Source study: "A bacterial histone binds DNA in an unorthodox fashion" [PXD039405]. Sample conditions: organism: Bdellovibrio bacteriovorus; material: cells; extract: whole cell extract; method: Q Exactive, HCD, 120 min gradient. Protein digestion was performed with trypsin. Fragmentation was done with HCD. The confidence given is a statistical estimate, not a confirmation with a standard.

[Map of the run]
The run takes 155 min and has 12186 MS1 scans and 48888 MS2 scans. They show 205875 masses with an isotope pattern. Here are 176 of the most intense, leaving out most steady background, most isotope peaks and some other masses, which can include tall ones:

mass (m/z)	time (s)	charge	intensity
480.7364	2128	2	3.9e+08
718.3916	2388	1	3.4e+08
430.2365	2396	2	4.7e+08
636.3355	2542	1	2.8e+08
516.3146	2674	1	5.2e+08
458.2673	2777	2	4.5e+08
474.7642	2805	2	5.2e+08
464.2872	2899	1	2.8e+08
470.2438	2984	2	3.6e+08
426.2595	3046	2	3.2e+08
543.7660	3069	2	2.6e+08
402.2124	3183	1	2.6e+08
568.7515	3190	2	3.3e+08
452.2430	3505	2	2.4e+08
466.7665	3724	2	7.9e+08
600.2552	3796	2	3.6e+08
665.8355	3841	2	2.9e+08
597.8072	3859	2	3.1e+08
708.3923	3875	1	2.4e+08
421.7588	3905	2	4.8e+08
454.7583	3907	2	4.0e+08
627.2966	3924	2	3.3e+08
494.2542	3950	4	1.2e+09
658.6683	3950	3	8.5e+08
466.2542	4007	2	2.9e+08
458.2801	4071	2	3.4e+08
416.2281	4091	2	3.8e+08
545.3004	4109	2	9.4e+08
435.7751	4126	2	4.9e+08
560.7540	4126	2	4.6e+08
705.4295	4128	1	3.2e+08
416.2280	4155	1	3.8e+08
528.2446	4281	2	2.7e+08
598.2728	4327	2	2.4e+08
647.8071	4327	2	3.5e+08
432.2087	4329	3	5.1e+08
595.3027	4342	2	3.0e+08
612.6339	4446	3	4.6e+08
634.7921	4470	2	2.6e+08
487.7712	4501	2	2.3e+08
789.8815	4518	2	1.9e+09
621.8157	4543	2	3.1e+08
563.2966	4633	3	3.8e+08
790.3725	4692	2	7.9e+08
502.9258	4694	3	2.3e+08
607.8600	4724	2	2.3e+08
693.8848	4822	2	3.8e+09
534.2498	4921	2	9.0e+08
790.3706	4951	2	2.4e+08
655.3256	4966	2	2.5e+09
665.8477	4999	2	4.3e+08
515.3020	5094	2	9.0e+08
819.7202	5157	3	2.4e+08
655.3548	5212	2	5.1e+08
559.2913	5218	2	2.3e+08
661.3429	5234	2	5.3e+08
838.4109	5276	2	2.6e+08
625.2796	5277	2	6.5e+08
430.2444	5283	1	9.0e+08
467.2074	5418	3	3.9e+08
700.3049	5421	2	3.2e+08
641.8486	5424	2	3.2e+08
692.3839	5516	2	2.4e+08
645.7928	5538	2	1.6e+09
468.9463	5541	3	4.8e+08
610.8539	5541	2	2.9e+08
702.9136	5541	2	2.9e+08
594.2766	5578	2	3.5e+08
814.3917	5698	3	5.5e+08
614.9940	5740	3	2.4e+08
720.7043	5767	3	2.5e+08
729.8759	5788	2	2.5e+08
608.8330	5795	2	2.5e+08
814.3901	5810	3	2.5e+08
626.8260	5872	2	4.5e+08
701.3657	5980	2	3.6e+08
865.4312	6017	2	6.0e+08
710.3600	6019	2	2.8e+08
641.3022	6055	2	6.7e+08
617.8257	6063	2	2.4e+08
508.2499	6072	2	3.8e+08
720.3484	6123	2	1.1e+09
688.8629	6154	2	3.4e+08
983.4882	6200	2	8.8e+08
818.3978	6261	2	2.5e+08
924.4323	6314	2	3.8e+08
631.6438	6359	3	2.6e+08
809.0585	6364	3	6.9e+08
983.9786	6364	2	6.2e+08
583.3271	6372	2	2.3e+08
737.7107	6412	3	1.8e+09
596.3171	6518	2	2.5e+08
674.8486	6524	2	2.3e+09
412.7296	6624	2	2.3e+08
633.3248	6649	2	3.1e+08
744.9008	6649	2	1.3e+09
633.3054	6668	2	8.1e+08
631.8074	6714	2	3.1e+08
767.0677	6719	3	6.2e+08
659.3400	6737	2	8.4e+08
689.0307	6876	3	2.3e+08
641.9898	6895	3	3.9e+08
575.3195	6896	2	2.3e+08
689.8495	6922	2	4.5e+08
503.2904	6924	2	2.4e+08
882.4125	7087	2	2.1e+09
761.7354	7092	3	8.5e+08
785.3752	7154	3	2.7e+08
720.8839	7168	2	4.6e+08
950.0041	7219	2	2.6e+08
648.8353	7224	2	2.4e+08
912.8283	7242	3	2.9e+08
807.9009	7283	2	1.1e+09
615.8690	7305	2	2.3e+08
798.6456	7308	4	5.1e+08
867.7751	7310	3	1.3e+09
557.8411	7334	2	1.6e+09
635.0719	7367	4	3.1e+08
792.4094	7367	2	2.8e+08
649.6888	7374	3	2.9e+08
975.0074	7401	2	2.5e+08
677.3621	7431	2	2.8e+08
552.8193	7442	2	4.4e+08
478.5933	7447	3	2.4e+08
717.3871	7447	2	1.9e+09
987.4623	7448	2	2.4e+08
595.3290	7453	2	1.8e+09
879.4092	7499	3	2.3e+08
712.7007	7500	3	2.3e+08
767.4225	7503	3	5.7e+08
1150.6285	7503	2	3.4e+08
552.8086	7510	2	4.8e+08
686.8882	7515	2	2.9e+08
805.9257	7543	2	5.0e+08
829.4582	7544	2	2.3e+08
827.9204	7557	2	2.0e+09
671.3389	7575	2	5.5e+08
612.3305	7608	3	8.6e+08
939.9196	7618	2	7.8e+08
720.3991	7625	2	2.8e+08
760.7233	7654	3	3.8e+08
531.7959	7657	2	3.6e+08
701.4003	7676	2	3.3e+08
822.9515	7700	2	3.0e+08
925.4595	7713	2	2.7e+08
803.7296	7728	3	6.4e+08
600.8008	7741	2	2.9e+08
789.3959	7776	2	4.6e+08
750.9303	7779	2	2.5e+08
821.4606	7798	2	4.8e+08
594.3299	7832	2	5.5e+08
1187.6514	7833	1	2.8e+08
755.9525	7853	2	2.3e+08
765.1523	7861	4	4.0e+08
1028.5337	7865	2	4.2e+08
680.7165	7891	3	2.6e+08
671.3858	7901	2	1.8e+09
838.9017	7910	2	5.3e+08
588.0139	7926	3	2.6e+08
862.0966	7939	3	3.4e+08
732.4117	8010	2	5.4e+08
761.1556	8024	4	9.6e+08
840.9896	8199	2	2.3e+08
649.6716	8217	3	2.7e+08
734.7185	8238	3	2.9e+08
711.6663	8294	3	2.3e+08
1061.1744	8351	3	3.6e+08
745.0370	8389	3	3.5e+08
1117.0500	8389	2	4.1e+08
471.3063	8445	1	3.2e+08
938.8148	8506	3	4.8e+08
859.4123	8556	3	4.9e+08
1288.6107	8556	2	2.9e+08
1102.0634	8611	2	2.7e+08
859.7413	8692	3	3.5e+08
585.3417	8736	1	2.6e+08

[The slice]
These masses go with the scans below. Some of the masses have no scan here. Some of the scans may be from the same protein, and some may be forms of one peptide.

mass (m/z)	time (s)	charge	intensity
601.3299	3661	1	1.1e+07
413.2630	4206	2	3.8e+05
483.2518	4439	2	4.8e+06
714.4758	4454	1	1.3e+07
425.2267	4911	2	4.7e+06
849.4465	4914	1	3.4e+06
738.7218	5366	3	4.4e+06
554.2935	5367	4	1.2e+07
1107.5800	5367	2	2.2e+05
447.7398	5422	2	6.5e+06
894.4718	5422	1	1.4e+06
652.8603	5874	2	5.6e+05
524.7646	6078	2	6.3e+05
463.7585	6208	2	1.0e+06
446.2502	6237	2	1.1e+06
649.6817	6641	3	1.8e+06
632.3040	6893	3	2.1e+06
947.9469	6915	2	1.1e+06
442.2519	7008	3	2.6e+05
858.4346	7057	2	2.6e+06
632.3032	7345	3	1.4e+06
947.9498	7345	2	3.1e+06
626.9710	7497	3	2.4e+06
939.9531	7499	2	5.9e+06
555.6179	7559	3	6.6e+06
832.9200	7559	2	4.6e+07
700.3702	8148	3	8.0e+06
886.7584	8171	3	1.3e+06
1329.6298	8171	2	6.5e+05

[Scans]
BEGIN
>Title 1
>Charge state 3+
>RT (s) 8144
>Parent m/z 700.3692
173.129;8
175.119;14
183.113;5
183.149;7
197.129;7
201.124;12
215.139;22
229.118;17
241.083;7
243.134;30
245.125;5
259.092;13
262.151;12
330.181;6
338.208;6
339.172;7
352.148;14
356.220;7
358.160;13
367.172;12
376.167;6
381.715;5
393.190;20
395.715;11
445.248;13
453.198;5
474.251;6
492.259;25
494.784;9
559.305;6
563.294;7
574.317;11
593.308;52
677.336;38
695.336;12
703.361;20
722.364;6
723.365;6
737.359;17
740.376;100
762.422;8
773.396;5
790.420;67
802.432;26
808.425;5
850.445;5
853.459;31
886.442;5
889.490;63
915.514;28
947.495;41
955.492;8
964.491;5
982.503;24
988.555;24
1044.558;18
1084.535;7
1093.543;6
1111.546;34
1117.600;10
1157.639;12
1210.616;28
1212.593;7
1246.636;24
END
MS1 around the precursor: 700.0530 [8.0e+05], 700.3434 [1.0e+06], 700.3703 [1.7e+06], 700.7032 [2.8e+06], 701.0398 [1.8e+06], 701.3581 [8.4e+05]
Top hit: GTAHPVNIVVEEIFTVMSR
Chance of being right: 99%
Peak assignments: {"y6": 740.38, "b8": 790.42, "b9": 889.49, "y5": 593.31, "b7": 677.34, "y9": 1111.55, "y7": 853.46, "internal-EI": 243.13, "y10": 1210.62, "y4": 492.26, "y8": 982.50, "b10": 988.56, "b12": 1246.64, "internal-EI-CO": 215.14, "y3": 393.19, "internal-VE": 229.12, "y1": 175.12, "internal-VEE": 358.16, "b9(2+)": 445.25, "internal-EE": 259.09, "b4": 367.17, "y2": 262.15, "internal-TV": 201.12, "b8(2+)": 395.72, "b11": 1117.60, "b10(2+)": 494.78, "internal-TV-CO": 173.13, "a8": 762.42, "b6": 563.29, "b7(2+)": 339.17, "internal-EE-H2O": 241.08, "internal-PV": 197.13, "y9-H2O": 1093.54, "y4-H2O": 474.25, "y3-NH3": 376.17, "b11(2+)": 559.31, "y6-H2O": 722.36, "internal-TV-H2O": 183.11, "b8-NH3": 773.40, "y2-NH3": 245.13, "y8-H2O": 964.49}
Likely interfering peptide: QINYVGAGTIEFIFDNATK, 3+, precursor 701.02. Ions: y6 695.34, y7 808.43, y8 955.49, y9 1084.54

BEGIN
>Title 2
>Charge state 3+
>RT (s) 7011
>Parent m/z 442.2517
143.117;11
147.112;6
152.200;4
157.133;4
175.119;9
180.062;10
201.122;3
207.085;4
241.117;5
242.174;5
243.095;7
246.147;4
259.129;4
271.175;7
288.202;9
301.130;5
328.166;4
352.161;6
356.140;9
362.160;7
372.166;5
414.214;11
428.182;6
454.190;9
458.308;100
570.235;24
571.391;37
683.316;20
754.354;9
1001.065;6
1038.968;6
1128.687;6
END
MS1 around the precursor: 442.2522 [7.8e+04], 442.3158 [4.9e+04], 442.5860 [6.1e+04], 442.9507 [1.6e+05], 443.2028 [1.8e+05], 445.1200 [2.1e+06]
Top hit: SMHVDLALGLLR
Chance of being right: 99%
Peak assignments: {"y4": 458.31, "y5": 571.39, "b5": 570.24, "b6": 683.32, "y2": 288.20, "b7": 754.35, "b3": 356.14, "y1": 175.12, "y2-NH3": 271.18, "internal-HVD": 352.16}

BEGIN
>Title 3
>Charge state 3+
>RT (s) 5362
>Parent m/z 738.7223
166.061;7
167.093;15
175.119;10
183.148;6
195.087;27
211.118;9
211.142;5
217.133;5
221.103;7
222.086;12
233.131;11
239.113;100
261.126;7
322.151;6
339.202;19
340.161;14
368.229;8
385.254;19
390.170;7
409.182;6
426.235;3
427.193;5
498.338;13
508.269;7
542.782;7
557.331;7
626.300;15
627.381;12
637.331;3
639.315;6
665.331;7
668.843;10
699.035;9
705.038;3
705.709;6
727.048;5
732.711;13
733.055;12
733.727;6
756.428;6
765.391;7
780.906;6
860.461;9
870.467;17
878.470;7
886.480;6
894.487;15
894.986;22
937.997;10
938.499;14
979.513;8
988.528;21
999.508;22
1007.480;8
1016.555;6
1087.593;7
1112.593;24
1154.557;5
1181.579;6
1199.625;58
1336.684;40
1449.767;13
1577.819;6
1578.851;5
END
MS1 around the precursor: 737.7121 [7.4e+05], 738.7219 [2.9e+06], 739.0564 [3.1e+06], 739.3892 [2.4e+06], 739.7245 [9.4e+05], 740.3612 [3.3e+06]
Top hit: THTSPIQIHSLENEELPLR
Chance of being right: 99%
Peak assignments: {"b2": 239.11, "y10": 1199.63, "y11": 1336.68, "y9": 1112.59, "y15(2+)+i": 894.99, "y8": 999.51, "y17(2+)": 988.53, "internal-PIQ": 339.20, "y3": 385.25, "y7": 870.47, "y15(2+)": 894.49, "b3": 340.16, "y16(2+)+i": 938.50, "y4": 498.34, "y12": 1449.77, "p-H2O(3+)": 732.71, "y5": 627.38, "y11(2+)": 668.84, "y16(2+)": 938.00, "y1": 175.12, "b8-H2O": 860.46, "a2": 211.12, "y3-NH3": 368.23, "y17-H2O(2+)": 979.51, "b8": 878.47, "b7": 765.39, "b9(2+)": 508.27, "b10-H2O(2+)": 542.78, "b2-H2O": 221.10, "b4-H2O": 409.18, "b3-H2O": 322.15, "y13-NH3(2+)": 780.91, "internal-PI-CO": 183.15, "y13": 1577.82, "y6": 756.43, "b4": 427.19, "internal-PI": 211.14, "internal-SPIQ": 426.24, "y18(3+)": 705.04, "b6": 637.33}

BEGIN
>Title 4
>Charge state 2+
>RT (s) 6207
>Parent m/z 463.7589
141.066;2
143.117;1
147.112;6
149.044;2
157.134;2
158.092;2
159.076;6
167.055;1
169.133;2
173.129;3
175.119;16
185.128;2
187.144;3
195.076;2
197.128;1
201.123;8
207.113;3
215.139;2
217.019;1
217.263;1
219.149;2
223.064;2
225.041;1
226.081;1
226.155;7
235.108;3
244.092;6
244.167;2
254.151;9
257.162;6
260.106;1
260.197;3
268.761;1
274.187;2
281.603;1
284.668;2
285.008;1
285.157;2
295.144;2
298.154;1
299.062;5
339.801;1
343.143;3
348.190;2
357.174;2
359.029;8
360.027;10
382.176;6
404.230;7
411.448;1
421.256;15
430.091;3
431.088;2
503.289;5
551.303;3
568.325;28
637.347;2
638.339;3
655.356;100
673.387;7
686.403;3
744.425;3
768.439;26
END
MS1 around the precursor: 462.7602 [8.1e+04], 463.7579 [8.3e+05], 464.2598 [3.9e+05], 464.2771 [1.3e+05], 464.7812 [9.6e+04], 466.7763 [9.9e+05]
Top hit: GTISFFVR
Chance of being right: 99%
Peak assignments: {"y5": 655.36, "y4": 568.33, "y6": 768.44, "y1": 175.12, "y3": 421.26, "b3-H2O": 254.15, "internal-IS": 201.12, "y3-NH3": 404.23, "internal-SFF": 382.18, "b2": 159.08, "y2-NH3": 257.16, "internal-SF": 235.11, "y4-NH3": 551.30, "internal-SF-CO": 207.11, "internal-IS-CO": 173.13, "internal-TI-CO": 187.14, "a3": 244.17, "y1-NH3": 158.09, "internal-FF": 295.14, "internal-TI": 215.14, "y5-H2O": 637.35, "y2": 274.19, "internal-ISF": 348.19, "b2-H2O": 141.07, "y4(2+)": 284.67, "internal-TI-H2O": 197.13}

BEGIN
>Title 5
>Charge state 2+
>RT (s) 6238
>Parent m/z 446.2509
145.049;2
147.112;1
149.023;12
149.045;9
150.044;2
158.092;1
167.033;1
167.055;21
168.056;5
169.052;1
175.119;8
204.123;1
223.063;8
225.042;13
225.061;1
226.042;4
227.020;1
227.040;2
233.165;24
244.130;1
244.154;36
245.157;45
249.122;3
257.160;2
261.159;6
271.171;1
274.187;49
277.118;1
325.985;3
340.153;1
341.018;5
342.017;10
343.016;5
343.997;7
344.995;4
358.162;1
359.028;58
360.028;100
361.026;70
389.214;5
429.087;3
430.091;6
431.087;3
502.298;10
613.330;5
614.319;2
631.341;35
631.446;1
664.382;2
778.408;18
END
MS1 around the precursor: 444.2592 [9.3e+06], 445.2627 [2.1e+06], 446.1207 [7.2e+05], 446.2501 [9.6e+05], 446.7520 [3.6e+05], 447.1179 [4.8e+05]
Top hit: LFELDVR
Chance of being right: 99%
Peak assignments: {"y2": 274.19, "y5": 631.34, "a2": 233.17, "y6": 778.41, "y4": 502.30, "y1": 175.12, "b2": 261.16, "y3": 389.21, "y5-H2O": 613.33, "y2-NH3": 257.16, "y5-NH3": 614.32, "y1-NH3": 158.09, "internal-ELD": 358.16}

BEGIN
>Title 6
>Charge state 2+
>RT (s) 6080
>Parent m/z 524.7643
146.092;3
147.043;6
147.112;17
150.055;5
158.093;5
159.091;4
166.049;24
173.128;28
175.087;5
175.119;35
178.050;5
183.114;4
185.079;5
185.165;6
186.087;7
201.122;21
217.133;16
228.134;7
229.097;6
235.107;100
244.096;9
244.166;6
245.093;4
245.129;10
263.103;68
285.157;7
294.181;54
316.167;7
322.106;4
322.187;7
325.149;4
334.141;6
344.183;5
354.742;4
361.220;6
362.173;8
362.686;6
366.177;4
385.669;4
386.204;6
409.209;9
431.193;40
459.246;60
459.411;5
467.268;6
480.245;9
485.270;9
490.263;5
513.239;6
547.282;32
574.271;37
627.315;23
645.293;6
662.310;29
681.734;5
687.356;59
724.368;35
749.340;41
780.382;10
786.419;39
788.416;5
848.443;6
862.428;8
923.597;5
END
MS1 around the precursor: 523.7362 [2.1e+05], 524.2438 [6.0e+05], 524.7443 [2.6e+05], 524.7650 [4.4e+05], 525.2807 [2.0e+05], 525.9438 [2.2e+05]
Top hit: DFVLDHFR
Chance of being right: 99%
Peak assignments: {"a2": 235.11, "b2": 263.10, "y3": 459.25, "y5": 687.36, "y6": 786.42, "y4": 574.27, "y1": 175.12, "b3": 362.17, "y2": 322.19, "y5(2+)": 344.18, "y1-NH3": 158.09, "internal-LDH": 366.18, "b2-H2O": 245.09}

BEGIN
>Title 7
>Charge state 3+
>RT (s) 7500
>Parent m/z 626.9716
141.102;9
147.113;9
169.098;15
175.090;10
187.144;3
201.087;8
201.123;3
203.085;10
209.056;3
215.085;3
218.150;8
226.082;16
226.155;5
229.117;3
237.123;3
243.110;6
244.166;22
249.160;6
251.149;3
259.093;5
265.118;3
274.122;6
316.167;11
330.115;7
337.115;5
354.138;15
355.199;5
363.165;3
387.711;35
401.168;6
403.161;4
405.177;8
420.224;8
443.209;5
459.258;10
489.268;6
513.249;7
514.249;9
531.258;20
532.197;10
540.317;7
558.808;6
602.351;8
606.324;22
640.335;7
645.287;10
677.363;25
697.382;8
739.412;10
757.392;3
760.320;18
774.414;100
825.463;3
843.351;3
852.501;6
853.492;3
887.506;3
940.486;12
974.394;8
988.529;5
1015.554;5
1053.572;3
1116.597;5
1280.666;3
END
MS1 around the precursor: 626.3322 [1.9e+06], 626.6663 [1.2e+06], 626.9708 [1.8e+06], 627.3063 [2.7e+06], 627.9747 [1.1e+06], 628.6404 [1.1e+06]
Top hit: MAAEEIDMTLPAFSQPK
Chance of being right: 99%
Peak assignments: {"y7": 774.41, "y7(2+)": 387.71, "y6": 677.36, "y5": 606.32, "y2": 244.17, "internal-PAFSQ": 531.26, "b7": 760.32, "internal-PA": 169.10, "internal-PAF": 316.17, "a2": 175.09, "b6": 645.29, "y4": 459.26, "b2": 203.09, "y1": 147.11, "internal-PA-CO": 141.10, "b9-H2O": 974.39, "internal-AE": 201.09, "b3": 274.12, "internal-AAEE": 401.17, "y3-NH3": 355.20, "y2-H2O": 226.16, "internal-EE": 259.09, "b4": 403.16, "internal-ID-CO": 201.12, "y8": 887.51, "internal-FSQ": 363.17, "y7-NH3": 757.39, "internal-ID": 229.12}
Likely interfering peptide: ENQILYTYLHLAAEAK, 3+, precursor 626.33. Ions: y2 218.15, y5 489.27, y6 602.35, y7 739.41, y9 1015.55, y10 1116.60

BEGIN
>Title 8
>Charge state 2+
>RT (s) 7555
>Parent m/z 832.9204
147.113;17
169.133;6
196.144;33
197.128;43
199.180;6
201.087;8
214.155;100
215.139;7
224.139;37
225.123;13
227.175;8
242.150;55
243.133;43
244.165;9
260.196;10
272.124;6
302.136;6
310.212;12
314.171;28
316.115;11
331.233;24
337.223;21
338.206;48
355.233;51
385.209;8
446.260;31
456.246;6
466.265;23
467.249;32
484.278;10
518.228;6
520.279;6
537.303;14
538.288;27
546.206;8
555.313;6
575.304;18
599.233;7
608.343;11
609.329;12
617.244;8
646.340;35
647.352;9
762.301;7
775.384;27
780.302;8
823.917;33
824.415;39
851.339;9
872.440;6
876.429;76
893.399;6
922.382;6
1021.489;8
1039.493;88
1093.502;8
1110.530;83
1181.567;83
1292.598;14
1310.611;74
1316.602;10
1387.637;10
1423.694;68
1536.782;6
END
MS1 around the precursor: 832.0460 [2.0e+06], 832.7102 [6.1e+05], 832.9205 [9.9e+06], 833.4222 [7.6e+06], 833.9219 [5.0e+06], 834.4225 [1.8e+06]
Top hit: QLLEAAYTEAEDALK
Chance of being right: 99%
Peak assignments: {"a2": 214.16, "y9": 1039.49, "y11": 1181.57, "y10": 1110.53, "y8": 876.43, "y12": 1310.61, "y13": 1423.69, "b2": 242.15, "b3": 355.23, "b3-NH3": 338.21, "internal-LE": 243.13, "p-NH3(2+)": 824.42, "b2-H2O": 224.14, "y6": 646.34, "p-H2O(2+)": 823.92, "b4-NH3": 467.25, "y4": 446.26, "internal-LEA": 314.17, "b5-NH3": 538.29, "y7": 775.38, "y3": 331.23, "b4-H2O": 466.27, "b3-H2O": 337.22, "y5": 575.30, "y1": 147.11, "y12-H2O": 1292.60, "b5-H2O": 537.30, "b2-NH3": 225.12, "b6-NH3": 609.33, "b6-H2O": 608.34, "internal-AED": 316.12, "b12-H2O": 1316.60, "y2": 260.20, "b4": 484.28, "b13-H2O": 1387.64, "internal-EA": 201.09, "y9-H2O": 1021.49, "y10-NH3": 1093.50, "internal-LL": 227.18, "internal-LEAA": 385.21, "internal-LE-CO": 215.14, "y14": 1536.78, "internal-LL-CO": 199.18, "internal-TEA": 302.14, "b5": 555.31, "internal-EAA": 272.12}

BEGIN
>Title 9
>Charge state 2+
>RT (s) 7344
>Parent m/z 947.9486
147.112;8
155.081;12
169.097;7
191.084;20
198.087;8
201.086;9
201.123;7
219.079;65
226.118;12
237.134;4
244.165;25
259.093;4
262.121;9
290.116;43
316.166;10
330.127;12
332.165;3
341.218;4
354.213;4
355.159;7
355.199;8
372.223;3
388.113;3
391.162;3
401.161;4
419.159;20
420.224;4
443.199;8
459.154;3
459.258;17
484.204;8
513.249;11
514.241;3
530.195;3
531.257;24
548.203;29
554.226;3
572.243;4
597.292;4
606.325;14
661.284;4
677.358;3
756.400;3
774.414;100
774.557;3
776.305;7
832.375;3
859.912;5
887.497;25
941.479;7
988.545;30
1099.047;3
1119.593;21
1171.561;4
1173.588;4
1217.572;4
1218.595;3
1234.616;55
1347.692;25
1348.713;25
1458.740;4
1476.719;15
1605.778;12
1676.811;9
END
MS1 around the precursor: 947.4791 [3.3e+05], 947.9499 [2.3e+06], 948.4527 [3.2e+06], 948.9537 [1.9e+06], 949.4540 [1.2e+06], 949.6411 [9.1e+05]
Compared with scan 7, this peptide measures about 15.99 Da heavier. Recurring here: that scan's y1, y2, y4, y5, y6, y7 and y8. Shifted by that mass: that scan's b2 to 219.08, b3 to 290.12, b4 to 419.16, b6 to 661.28, b7 to 776.31.
Top hit: M[Oxidation]AAEEIDMTLPAFSQPK
Chance of being right: 99%
Peak assignments: {"y7": 774.41, "b2": 219.08, "y11": 1234.62, "b3": 290.12, "y9": 988.55, "b5": 548.20, "y8": 887.50, "y2": 244.17, "y12": 1347.69, "internal-PAFSQ": 531.26, "y10": 1119.59, "a2": 191.08, "b4": 419.16, "y4": 459.26, "y5": 606.33, "b3-CH4SO": 226.12, "b2-CH4SO": 155.08, "internal-AEE": 330.13, "y14": 1605.78, "internal-PAF": 316.17, "y15": 1676.81, "internal-AE": 201.09, "a3": 262.12, "y1": 147.11, "b5-CH4SO": 484.20, "y3-NH3": 355.20, "internal-PA": 169.10, "b7": 776.31, "b4-CH4SO": 355.16, "b6": 661.28, "y13-H2O": 1458.74, "y11-NH3": 1217.57, "internal-EE": 259.09, "y3-H2O": 354.21, "a4": 391.16, "b5-H2O": 530.20, "y7-H2O": 756.40, "y3": 372.22, "y6": 677.36}

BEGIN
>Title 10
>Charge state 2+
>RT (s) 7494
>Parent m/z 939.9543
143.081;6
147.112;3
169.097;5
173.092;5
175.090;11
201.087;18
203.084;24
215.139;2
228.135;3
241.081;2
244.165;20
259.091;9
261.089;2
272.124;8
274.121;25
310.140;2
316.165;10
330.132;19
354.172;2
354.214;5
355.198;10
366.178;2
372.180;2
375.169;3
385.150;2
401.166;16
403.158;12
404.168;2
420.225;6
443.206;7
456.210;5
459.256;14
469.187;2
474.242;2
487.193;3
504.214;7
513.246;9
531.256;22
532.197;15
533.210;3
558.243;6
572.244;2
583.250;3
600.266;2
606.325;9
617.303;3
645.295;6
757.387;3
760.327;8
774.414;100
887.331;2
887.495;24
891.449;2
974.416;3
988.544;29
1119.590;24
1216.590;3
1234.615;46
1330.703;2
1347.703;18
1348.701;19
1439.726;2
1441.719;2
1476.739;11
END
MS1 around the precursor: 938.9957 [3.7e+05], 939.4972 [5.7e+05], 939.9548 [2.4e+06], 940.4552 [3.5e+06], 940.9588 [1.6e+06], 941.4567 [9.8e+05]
The same neutral mass as scan 7, in a different charge state and at about the same time. Shared peaks include scan 7's b6, b7, y1, y2, y4, y5, y7 and y8.
Top hit: MAAEEIDMTLPAFSQPK
Chance of being right: 99%
Peak assignments: {"y7": 774.41, "y11": 1234.62, "y9": 988.54, "b3": 274.12, "y8": 887.50, "b2": 203.08, "y10": 1119.59, "internal-PAFSQ": 531.26, "y2": 244.17, "internal-AEE": 330.13, "y12+i": 1348.70, "internal-AE": 201.09, "y12": 1347.70, "internal-AAEE": 401.17, "y4": 459.26, "b4": 403.16, "y13": 1476.74, "a2": 175.09, "y3-NH3": 355.20, "internal-PAF": 316.17, "internal-EE": 259.09, "y5": 606.33, "internal-AAE": 272.12, "b7": 760.33, "internal-AA": 143.08, "b6": 645.30, "y3-H2O": 354.21, "internal-PA": 169.10, "internal-AE-CO": 173.09, "y7-NH3": 757.39, "y1": 147.11, "y11-H2O": 1216.59, "a4": 375.17, "b4-H2O": 385.15, "internal-EE-H2O": 241.08, "internal-TL": 215.14}

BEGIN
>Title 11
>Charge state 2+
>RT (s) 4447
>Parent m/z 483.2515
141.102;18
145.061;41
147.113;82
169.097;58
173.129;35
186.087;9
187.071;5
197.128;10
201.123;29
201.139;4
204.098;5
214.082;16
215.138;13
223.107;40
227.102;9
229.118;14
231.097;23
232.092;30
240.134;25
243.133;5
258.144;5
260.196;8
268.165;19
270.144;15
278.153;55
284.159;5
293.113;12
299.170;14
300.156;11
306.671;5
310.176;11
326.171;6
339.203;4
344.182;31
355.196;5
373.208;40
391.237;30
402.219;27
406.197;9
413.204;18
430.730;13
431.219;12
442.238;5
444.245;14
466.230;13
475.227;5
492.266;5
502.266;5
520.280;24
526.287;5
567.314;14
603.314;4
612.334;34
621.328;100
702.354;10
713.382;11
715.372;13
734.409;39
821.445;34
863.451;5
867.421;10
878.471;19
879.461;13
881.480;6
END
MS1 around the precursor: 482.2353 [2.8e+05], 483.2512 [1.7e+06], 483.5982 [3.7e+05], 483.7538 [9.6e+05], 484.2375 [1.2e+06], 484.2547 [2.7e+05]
Top hit: SGSLTEIMK
Chance of being right: 99%
Peak assignments: {"y5": 621.33, "y1": 147.11, "y2": 278.15, "b2": 145.06, "y6": 734.41, "internal-SL-CO": 173.13, "y7": 821.45, "internal-LTE": 344.18, "y3": 391.24, "b3": 232.09, "internal-SL": 201.12, "y7-H2O(2+)": 402.22, "internal-GSL-H2O": 240.13, "y4": 520.28, "internal-TE": 231.10, "y8": 878.47, "b3-H2O": 214.08, "internal-LT": 215.14, "y8-H2O(2+)": 430.73, "y8-NH3(2+)": 431.22, "internal-LT-H2O": 197.13, "internal-LTE-H2O": 326.17, "a3": 204.10, "y4-H2O": 502.27, "internal-EI": 243.13, "internal-GSL": 258.14, "y5-H2O": 603.31}

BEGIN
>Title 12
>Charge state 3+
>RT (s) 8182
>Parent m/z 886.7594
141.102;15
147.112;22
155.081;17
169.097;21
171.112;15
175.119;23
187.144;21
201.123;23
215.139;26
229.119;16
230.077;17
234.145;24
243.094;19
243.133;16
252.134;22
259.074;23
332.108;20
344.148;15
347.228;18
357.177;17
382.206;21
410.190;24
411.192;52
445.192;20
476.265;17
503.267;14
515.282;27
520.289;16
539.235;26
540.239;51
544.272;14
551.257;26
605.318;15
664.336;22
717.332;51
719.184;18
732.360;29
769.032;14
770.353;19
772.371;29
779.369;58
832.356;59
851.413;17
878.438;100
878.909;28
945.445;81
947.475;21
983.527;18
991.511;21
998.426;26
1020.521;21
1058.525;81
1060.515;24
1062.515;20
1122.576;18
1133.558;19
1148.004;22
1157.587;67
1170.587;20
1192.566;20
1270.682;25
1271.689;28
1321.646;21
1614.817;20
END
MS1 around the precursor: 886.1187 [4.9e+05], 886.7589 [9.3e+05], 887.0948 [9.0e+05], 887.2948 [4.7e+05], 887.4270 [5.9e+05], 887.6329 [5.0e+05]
Top hit: QM[Oxidation]IDDPELSDVELVILDEFHER
Chance of being right: 90%
Peak assignments: {"y7": 945.45, "y8": 1058.53, "y9": 1157.59, "y6": 832.36, "y5": 717.33, "y10+i": 1271.69, "y10": 1270.68, "b2-NH3": 259.07, "y1": 175.12, "y17(2+)": 1020.52, "internal-ELSD": 445.19, "internal-IDD": 344.15}

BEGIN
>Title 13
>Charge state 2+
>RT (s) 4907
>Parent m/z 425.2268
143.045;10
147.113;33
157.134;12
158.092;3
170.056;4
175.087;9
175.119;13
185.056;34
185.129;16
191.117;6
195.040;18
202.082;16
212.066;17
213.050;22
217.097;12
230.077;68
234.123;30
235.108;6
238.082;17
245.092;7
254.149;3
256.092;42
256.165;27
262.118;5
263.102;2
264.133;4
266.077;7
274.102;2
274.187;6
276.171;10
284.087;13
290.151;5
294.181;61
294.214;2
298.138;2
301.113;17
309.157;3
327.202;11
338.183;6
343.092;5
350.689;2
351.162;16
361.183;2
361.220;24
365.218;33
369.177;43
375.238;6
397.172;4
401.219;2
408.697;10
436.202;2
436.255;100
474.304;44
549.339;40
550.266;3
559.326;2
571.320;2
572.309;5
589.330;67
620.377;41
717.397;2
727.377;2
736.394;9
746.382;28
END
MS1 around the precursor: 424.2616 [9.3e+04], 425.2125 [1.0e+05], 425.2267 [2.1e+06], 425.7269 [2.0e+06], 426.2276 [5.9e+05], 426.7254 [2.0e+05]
Top hit: DNALAAFK
Chance of being right: 99%
Peak assignments: {"y4": 436.26, "b2": 230.08, "y2": 294.18, "y6": 620.38, "y5": 549.34, "y1": 147.11, "y3": 365.22, "internal-ALA": 256.17, "b2-NH3": 213.05, "b2-H2O": 212.07, "b3": 301.11, "a2": 202.08, "internal-AL": 185.13, "b3-NH3": 284.09, "internal-AL-CO": 157.13, "internal-ALAA": 327.20, "y2-H2O": 276.17, "internal-AAF": 290.15, "b4-NH3": 397.17, "y7-NH3": 717.40}
Likely interfering peptide: NFDLSVR, 2+, precursor 425.72. Ions: y1 175.12, b2 262.12, y2 274.19, y3 361.22, y4 474.30, y5 589.33, y6 736.39

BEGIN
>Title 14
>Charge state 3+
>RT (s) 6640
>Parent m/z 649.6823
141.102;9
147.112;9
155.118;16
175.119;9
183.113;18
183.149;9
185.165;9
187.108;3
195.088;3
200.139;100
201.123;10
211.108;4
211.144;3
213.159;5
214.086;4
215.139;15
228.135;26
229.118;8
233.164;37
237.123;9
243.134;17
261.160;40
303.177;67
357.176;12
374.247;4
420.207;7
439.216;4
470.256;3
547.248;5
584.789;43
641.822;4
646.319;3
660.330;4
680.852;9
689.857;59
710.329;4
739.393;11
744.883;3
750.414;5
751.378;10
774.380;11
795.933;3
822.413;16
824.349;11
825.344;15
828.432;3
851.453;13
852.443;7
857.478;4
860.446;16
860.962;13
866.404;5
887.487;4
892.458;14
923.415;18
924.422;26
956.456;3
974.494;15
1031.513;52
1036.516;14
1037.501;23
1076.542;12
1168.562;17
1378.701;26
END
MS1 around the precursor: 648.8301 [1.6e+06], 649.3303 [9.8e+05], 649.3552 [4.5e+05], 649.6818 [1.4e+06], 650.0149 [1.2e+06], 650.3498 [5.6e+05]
Top hit: NIELVPLHGSLNLEDQR
Chance of being right: 50%
Next best: NIELVPLHGSLNIEDQR 50%
The sequence fits with Ile and with Leu.
Peak assignments under the best match: {"a2": 200.14, "y2": 303.18, "y12(2+)": 689.86, "y9": 1031.51, "y10(2+)": 584.79, "b2": 228.14, "y12": 1378.70, "internal-SL-H2O": 183.11, "y10": 1168.56, "internal-IE": 243.13, "y15(2+)": 860.45, "internal-IE-CO": 215.14, "y8": 974.49, "y15-H2O(2+)": 851.45, "b3": 357.18, "y13(2+)": 739.39, "y6": 774.38, "internal-SL": 201.12, "y12-H2O(2+)": 680.85, "internal-LV-CO": 185.17, "internal-PL-CO": 183.15, "y1": 175.12, "y4": 547.25, "internal-LV": 213.16, "b2-NH3": 211.11, "y5": 660.33, "b4": 470.26, "internal-PL": 211.14, "internal-HG": 195.09, "y14(2+)": 795.93}
Likely interfering peptide: LFIVDSMASEGK, 2+, precursor 648.83. Ions: y1 147.11, b2 261.16, b3 374.25, y4 420.21, y8 824.35, y9 923.42

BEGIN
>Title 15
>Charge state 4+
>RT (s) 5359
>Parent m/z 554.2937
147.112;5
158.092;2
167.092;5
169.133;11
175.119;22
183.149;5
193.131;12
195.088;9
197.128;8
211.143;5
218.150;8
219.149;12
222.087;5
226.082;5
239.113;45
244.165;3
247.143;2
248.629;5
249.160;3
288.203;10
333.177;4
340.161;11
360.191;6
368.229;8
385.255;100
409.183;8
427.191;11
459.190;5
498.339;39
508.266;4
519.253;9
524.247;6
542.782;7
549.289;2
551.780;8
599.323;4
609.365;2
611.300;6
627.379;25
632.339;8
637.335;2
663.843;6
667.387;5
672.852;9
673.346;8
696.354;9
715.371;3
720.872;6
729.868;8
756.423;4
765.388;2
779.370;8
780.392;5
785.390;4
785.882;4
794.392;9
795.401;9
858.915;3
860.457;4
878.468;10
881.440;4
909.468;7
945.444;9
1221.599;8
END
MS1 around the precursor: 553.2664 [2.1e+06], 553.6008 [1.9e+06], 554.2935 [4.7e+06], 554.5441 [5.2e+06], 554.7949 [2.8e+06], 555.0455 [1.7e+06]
Same neutral mass as scan 3, at another charge and at about the same time. The peaks in common include scan 3's b7, b8, b9(2+), y1, y3, y4, y5 and y6.
Top hit: THTSPIQIHSLENEELPLR
Chance of being right: 99%
Peak assignments: {"y3": 385.26, "b2": 239.11, "y4": 498.34, "y5": 627.38, "y1": 175.12, "y3(2+)": 193.13, "b4": 427.19, "b3": 340.16, "y2": 288.20, "b8": 878.47, "b12(2+)": 672.85, "b14(2+)": 794.39, "y3-NH3": 368.23, "b13(2+)": 729.87, "b10(2+)": 551.78, "b4-H2O": 409.18, "b10-H2O(2+)": 542.78, "b13-H2O(2+)": 720.87, "b5": 524.25, "b12-H2O(2+)": 663.84, "internal-PI-CO": 183.15, "internal-PI": 211.14, "b14-H2O(2+)": 785.39, "b14-NH3(2+)": 785.88, "b11-H2O(2+)": 599.32, "y6": 756.42, "b8-H2O": 860.46, "b9(2+)": 508.27, "b15(2+)": 858.92, "b6": 637.34, "y1-NH3": 158.09, "b7": 765.39, "y5-H2O": 609.37}

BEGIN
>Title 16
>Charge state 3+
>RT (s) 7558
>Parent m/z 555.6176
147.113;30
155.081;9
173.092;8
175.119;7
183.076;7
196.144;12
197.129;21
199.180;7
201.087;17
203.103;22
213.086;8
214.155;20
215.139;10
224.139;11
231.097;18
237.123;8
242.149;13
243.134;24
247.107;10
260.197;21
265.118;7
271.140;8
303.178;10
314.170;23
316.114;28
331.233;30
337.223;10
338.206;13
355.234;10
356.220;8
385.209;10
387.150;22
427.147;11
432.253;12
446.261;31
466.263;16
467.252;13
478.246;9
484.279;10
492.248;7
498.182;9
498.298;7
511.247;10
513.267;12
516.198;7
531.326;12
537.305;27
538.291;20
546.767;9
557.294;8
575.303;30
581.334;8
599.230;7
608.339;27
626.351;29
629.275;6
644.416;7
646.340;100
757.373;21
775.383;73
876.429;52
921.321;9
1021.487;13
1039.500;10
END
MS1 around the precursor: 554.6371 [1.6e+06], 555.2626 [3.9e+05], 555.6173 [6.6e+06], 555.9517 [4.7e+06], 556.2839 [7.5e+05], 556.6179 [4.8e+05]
The same neutral mass as scan 8, in a different charge state and at about the same time. Recurring here: scan 8's y2, y3, y4, y5, y6, y7, y8 and y9.
Top hit: QLLEAAYTEAEDALK
Chance of being right: 99%
Peak assignments: {"y6": 646.34, "y7": 775.38, "y8": 876.43, "y4": 446.26, "y1": 147.11, "y5": 575.30, "y3": 331.23, "b6": 626.35, "internal-AED": 316.11, "b5-H2O": 537.31, "b6-H2O": 608.34, "internal-LE": 243.13, "internal-LEA": 314.17, "internal-TE-CO": 203.10, "internal-AEDA": 387.15, "y2": 260.20, "y7-H2O": 757.37, "b5-NH3": 538.29, "a2": 214.16, "internal-TE": 231.10, "internal-EA": 201.09, "b4-H2O": 466.26, "b4-NH3": 467.25, "y9-H2O": 1021.49, "b2": 242.15, "b3-NH3": 338.21, "b2-H2O": 224.14, "internal-LEAA": 385.21, "internal-YT-H2O": 247.11, "y9": 1039.50, "b3-H2O": 337.22, "y9-H2O(2+)": 511.25, "b3": 355.23, "b4": 484.28, "internal-LE-CO": 215.14, "y10-H2O(2+)": 546.77, "internal-YT-CO": 237.12, "y5-H2O": 557.29, "internal-LLE": 356.22, "internal-EA-CO": 173.09, "internal-TE-H2O": 213.09, "internal-YT": 265.12, "internal-EA-H2O": 183.08}

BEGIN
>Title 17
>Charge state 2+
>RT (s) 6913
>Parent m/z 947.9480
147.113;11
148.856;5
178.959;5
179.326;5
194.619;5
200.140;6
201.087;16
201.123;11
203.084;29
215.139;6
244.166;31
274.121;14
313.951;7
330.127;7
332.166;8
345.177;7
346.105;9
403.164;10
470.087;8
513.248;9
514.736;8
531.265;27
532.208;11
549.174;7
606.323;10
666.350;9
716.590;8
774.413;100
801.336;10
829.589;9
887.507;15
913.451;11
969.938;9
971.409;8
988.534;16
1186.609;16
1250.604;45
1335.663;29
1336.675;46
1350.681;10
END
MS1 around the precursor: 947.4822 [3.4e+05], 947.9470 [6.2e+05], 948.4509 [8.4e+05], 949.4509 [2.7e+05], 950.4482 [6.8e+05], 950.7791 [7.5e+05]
Same precursor as scan 9, but 7 min earlier. A modification may sit on another residue here, which would move the fragments between the two sites. The peaks in common include that scan's y1, y2, y5, y7, y8 and y9.
Top hit: MAAEEIDM[Oxidation]TLPAFSQPK
Chance of being right: 99%
Peak assignments: {"y7": 774.41, "y11": 1250.60, "y2": 244.17, "b2": 203.08, "y11-CH4SO": 1186.61, "internal-AE": 201.09, "y9": 988.53, "y8": 887.51, "b3": 274.12, "b5": 532.21, "y1": 147.11, "y5": 606.32, "b4": 403.16, "internal-AEE": 330.13, "internal-TL": 215.14}

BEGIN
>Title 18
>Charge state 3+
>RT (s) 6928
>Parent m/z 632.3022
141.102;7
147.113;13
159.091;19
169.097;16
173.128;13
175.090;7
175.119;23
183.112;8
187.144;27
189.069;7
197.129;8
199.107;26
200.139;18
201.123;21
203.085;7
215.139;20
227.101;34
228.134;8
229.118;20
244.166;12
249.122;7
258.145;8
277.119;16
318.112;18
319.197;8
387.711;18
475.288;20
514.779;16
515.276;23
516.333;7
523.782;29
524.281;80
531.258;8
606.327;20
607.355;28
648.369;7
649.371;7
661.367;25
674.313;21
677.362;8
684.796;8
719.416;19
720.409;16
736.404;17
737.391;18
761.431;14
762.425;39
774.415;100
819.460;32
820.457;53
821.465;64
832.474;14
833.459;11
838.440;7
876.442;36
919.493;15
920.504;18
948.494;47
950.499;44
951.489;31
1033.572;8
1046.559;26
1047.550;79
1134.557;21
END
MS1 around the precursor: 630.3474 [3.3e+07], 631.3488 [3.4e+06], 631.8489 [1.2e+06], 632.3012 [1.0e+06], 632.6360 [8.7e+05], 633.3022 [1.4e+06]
The same neutral mass as scan 9, in a different charge state, but 7 min earlier. A modification may sit on another residue here, which would move the fragments between the two sites. The peaks in common include that scan's y1, y2, y5, y6 and y7.
Top hit: MAAEEIDM[Oxidation]TLPAFSQPK
Chance of being right: 90%
Peak assignments: {"y7": 774.42, "y5": 606.33, "y7(2+)": 387.71, "y1": 147.11, "y2": 244.17, "y6": 677.36, "b2": 203.09, "a2": 175.09}

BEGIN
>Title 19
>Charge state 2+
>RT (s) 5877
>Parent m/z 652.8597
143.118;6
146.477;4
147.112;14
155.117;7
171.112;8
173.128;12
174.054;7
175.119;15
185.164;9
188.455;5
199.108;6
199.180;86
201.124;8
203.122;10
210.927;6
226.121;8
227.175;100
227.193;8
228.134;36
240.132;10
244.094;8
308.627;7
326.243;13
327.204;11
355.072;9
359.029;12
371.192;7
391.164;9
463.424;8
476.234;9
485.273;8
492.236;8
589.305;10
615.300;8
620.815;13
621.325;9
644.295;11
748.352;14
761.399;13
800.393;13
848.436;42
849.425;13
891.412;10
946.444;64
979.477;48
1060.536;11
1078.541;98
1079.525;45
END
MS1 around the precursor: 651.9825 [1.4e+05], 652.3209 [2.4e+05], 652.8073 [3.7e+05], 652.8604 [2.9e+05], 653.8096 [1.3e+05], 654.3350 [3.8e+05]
Top hit: ILVMSATLEAEK
Chance of being right: 99%
Peak assignments: {"b2": 227.18, "y10": 1078.54, "a2": 199.18, "y9": 979.48, "y8": 848.44, "y1": 147.11, "y7": 761.40, "b3": 326.24, "y10-H2O": 1060.54, "y4": 476.23, "internal-MSAT": 391.16}

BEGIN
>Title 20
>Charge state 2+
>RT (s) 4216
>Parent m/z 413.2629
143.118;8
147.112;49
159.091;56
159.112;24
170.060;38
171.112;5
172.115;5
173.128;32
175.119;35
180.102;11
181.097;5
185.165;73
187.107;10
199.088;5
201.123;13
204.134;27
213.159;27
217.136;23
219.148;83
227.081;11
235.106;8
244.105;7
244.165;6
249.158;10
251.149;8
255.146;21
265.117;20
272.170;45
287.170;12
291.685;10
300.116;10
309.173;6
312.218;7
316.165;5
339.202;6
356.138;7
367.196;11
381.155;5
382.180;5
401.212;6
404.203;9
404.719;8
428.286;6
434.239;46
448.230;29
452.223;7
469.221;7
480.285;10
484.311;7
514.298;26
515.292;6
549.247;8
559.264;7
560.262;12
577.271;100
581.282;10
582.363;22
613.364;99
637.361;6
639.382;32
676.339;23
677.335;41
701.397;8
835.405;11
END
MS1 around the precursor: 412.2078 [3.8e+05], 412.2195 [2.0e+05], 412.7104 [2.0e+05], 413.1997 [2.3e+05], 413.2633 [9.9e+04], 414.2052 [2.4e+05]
Top hit: VIVLEPR
Chance of being right: 90%
Next best: VLVLEPR 10%
The sequence fits with Ile and with Leu.
Peak assignments under the best match: {"y5": 613.36, "a2": 185.17, "y2": 272.17, "y1": 175.12, "b2": 213.16, "y4": 514.30, "y2-NH3": 255.15, "y3": 401.21}

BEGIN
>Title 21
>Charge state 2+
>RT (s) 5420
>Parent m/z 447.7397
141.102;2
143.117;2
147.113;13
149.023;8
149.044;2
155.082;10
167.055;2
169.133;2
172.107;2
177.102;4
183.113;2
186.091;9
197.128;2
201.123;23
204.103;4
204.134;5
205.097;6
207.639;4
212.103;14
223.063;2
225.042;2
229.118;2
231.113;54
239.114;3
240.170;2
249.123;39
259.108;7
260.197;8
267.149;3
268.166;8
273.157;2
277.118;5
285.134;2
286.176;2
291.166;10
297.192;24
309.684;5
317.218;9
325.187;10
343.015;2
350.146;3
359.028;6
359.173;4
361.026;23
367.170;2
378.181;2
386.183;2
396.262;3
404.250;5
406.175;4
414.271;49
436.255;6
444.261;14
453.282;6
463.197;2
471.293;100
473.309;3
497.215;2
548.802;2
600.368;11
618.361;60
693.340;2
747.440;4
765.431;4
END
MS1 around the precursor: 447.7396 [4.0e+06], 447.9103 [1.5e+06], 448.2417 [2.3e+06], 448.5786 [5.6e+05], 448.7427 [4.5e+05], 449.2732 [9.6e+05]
Top hit: EFFGPGLK
Chance of being right: 99%
Peak assignments: {"y5": 471.29, "y6": 618.36, "y4": 414.27, "a2": 249.12, "internal-GPG": 212.10, "y1": 147.11, "internal-GP": 155.08, "internal-GPGL": 325.19, "y3": 317.22, "internal-PGL": 268.17, "y2": 260.20, "b2-H2O": 259.11, "internal-FG": 205.10, "y6(2+)": 309.68, "b2": 277.12, "internal-FG-CO": 177.10, "y4(2+)": 207.64, "b3-H2O": 406.18, "y7": 765.43, "internal-FGPG": 359.17, "y4-H2O": 396.26, "b4-H2O": 463.20}

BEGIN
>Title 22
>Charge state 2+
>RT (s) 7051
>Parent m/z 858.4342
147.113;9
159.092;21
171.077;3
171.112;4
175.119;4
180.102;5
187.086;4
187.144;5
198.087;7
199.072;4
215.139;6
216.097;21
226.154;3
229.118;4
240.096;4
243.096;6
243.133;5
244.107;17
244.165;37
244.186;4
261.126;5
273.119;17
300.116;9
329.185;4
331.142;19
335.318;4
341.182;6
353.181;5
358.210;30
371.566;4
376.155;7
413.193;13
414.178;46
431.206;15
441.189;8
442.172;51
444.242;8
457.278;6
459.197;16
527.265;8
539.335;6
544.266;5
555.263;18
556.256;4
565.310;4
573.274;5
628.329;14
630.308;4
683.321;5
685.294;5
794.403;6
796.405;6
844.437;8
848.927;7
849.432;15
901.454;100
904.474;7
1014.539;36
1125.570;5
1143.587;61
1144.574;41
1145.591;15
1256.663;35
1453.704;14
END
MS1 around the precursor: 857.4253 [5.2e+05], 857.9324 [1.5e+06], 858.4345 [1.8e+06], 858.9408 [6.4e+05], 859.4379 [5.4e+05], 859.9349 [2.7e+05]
Top hit: QSGWIEIGGC[Carbamidomethyl]GLVNPK with an M+1 precursor
Chance of being right: 99%
Peak assignments: {"y9": 901.45, "y11": 1143.59, "b4-NH3": 442.17, "y2": 244.17, "y10": 1014.54, "y12": 1256.66, "y3": 358.21, "W immonium": 159.09, "b2": 216.10, "internal-SGW": 331.14, "b3": 273.12, "internal-GW": 244.11, "b4": 459.20, "a4": 431.21, "p-H2O(2+)+i": 849.43, "y1": 147.11, "b4-H2O": 441.19, "y8": 844.44, "p-H2O(2+)": 848.93, "b2-H2O": 198.09, "b7-H2O": 796.41, "y4": 457.28, "y3-NH3": 341.18, "internal-IE-CO": 215.14, "y11-H2O": 1125.57, "internal-IE": 243.13, "internal-IG": 171.11, "b2-NH3": 199.07, "y2-H2O": 226.15}

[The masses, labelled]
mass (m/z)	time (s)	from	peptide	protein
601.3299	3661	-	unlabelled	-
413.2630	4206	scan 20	VIVLEPR	hrpB
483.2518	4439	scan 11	SGSLTEIMK	pheS
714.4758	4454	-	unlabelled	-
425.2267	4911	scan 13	DNALAAFK	pheS
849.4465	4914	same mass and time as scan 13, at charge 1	DNALAAFK	pheS
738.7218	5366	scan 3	THTSPIQIHSLENEELPLR	pheS
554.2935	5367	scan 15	THTSPIQIHSLENEELPLR	pheS
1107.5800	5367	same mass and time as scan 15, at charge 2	THTSPIQIHSLENEELPLR	pheS
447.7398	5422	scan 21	EFFGPGLK	pheS
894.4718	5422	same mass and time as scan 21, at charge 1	EFFGPGLK	pheS
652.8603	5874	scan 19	ILVMSATLEAEK	hrpB
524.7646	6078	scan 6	DFVLDHFR	hrpB
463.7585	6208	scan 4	GTISFFVR	pheS
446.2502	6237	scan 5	LFELDVR	hrpB
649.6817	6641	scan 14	NIELVPLHGSLNLEDQR (I or L uncertain)	hrpB
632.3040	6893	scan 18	MAAEEIDM[Oxidation]TLPAFSQPK	pheS
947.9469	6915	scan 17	MAAEEIDM[Oxidation]TLPAFSQPK	pheS
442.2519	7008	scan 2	SMHVDLALGLLR	hrpB
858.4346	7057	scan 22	QSGWIEIGGC[Carbamidomethyl]GLVNPK with an M+1 precursor	pheS
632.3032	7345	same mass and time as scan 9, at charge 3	M[Oxidation]AAEEIDMTLPAFSQPK	pheS
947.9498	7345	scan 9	M[Oxidation]AAEEIDMTLPAFSQPK	pheS
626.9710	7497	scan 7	MAAEEIDMTLPAFSQPK	pheS
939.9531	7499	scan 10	MAAEEIDMTLPAFSQPK	pheS
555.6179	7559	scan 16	QLLEAAYTEAEDALK	pheS
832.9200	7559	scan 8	QLLEAAYTEAEDALK	pheS
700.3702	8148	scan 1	GTAHPVNIVVEEIFTVMSR	pheS
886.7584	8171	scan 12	QM[Oxidation]IDDPELSDVELVILDEFHER	hrpB
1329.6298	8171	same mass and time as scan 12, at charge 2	QM[Oxidation]IDDPELSDVELVILDEFHER	hrpB

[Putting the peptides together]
- Scans 1, 3, 4, 7, 8, 9, 10, 11, 13, 15, 16, 17, 18, 21 and 22: 9 peptides of Phenylalanine--tRNA ligase alpha subunit (pheS, Q6MMJ2). These scans cover residues 11-18, 37-45, 67-81, 89-124, 170-188, 227-242 and 276-291 of its 341 residues.
- Scans 2, 5, 6, 12, 14, 19 and 20: 7 peptides of Helicase (hrpB, Q6MIP3). These scans cover residues 53-59, 109-142, 153-164, 181-187, 245-261 and 602-609 of its 847 residues.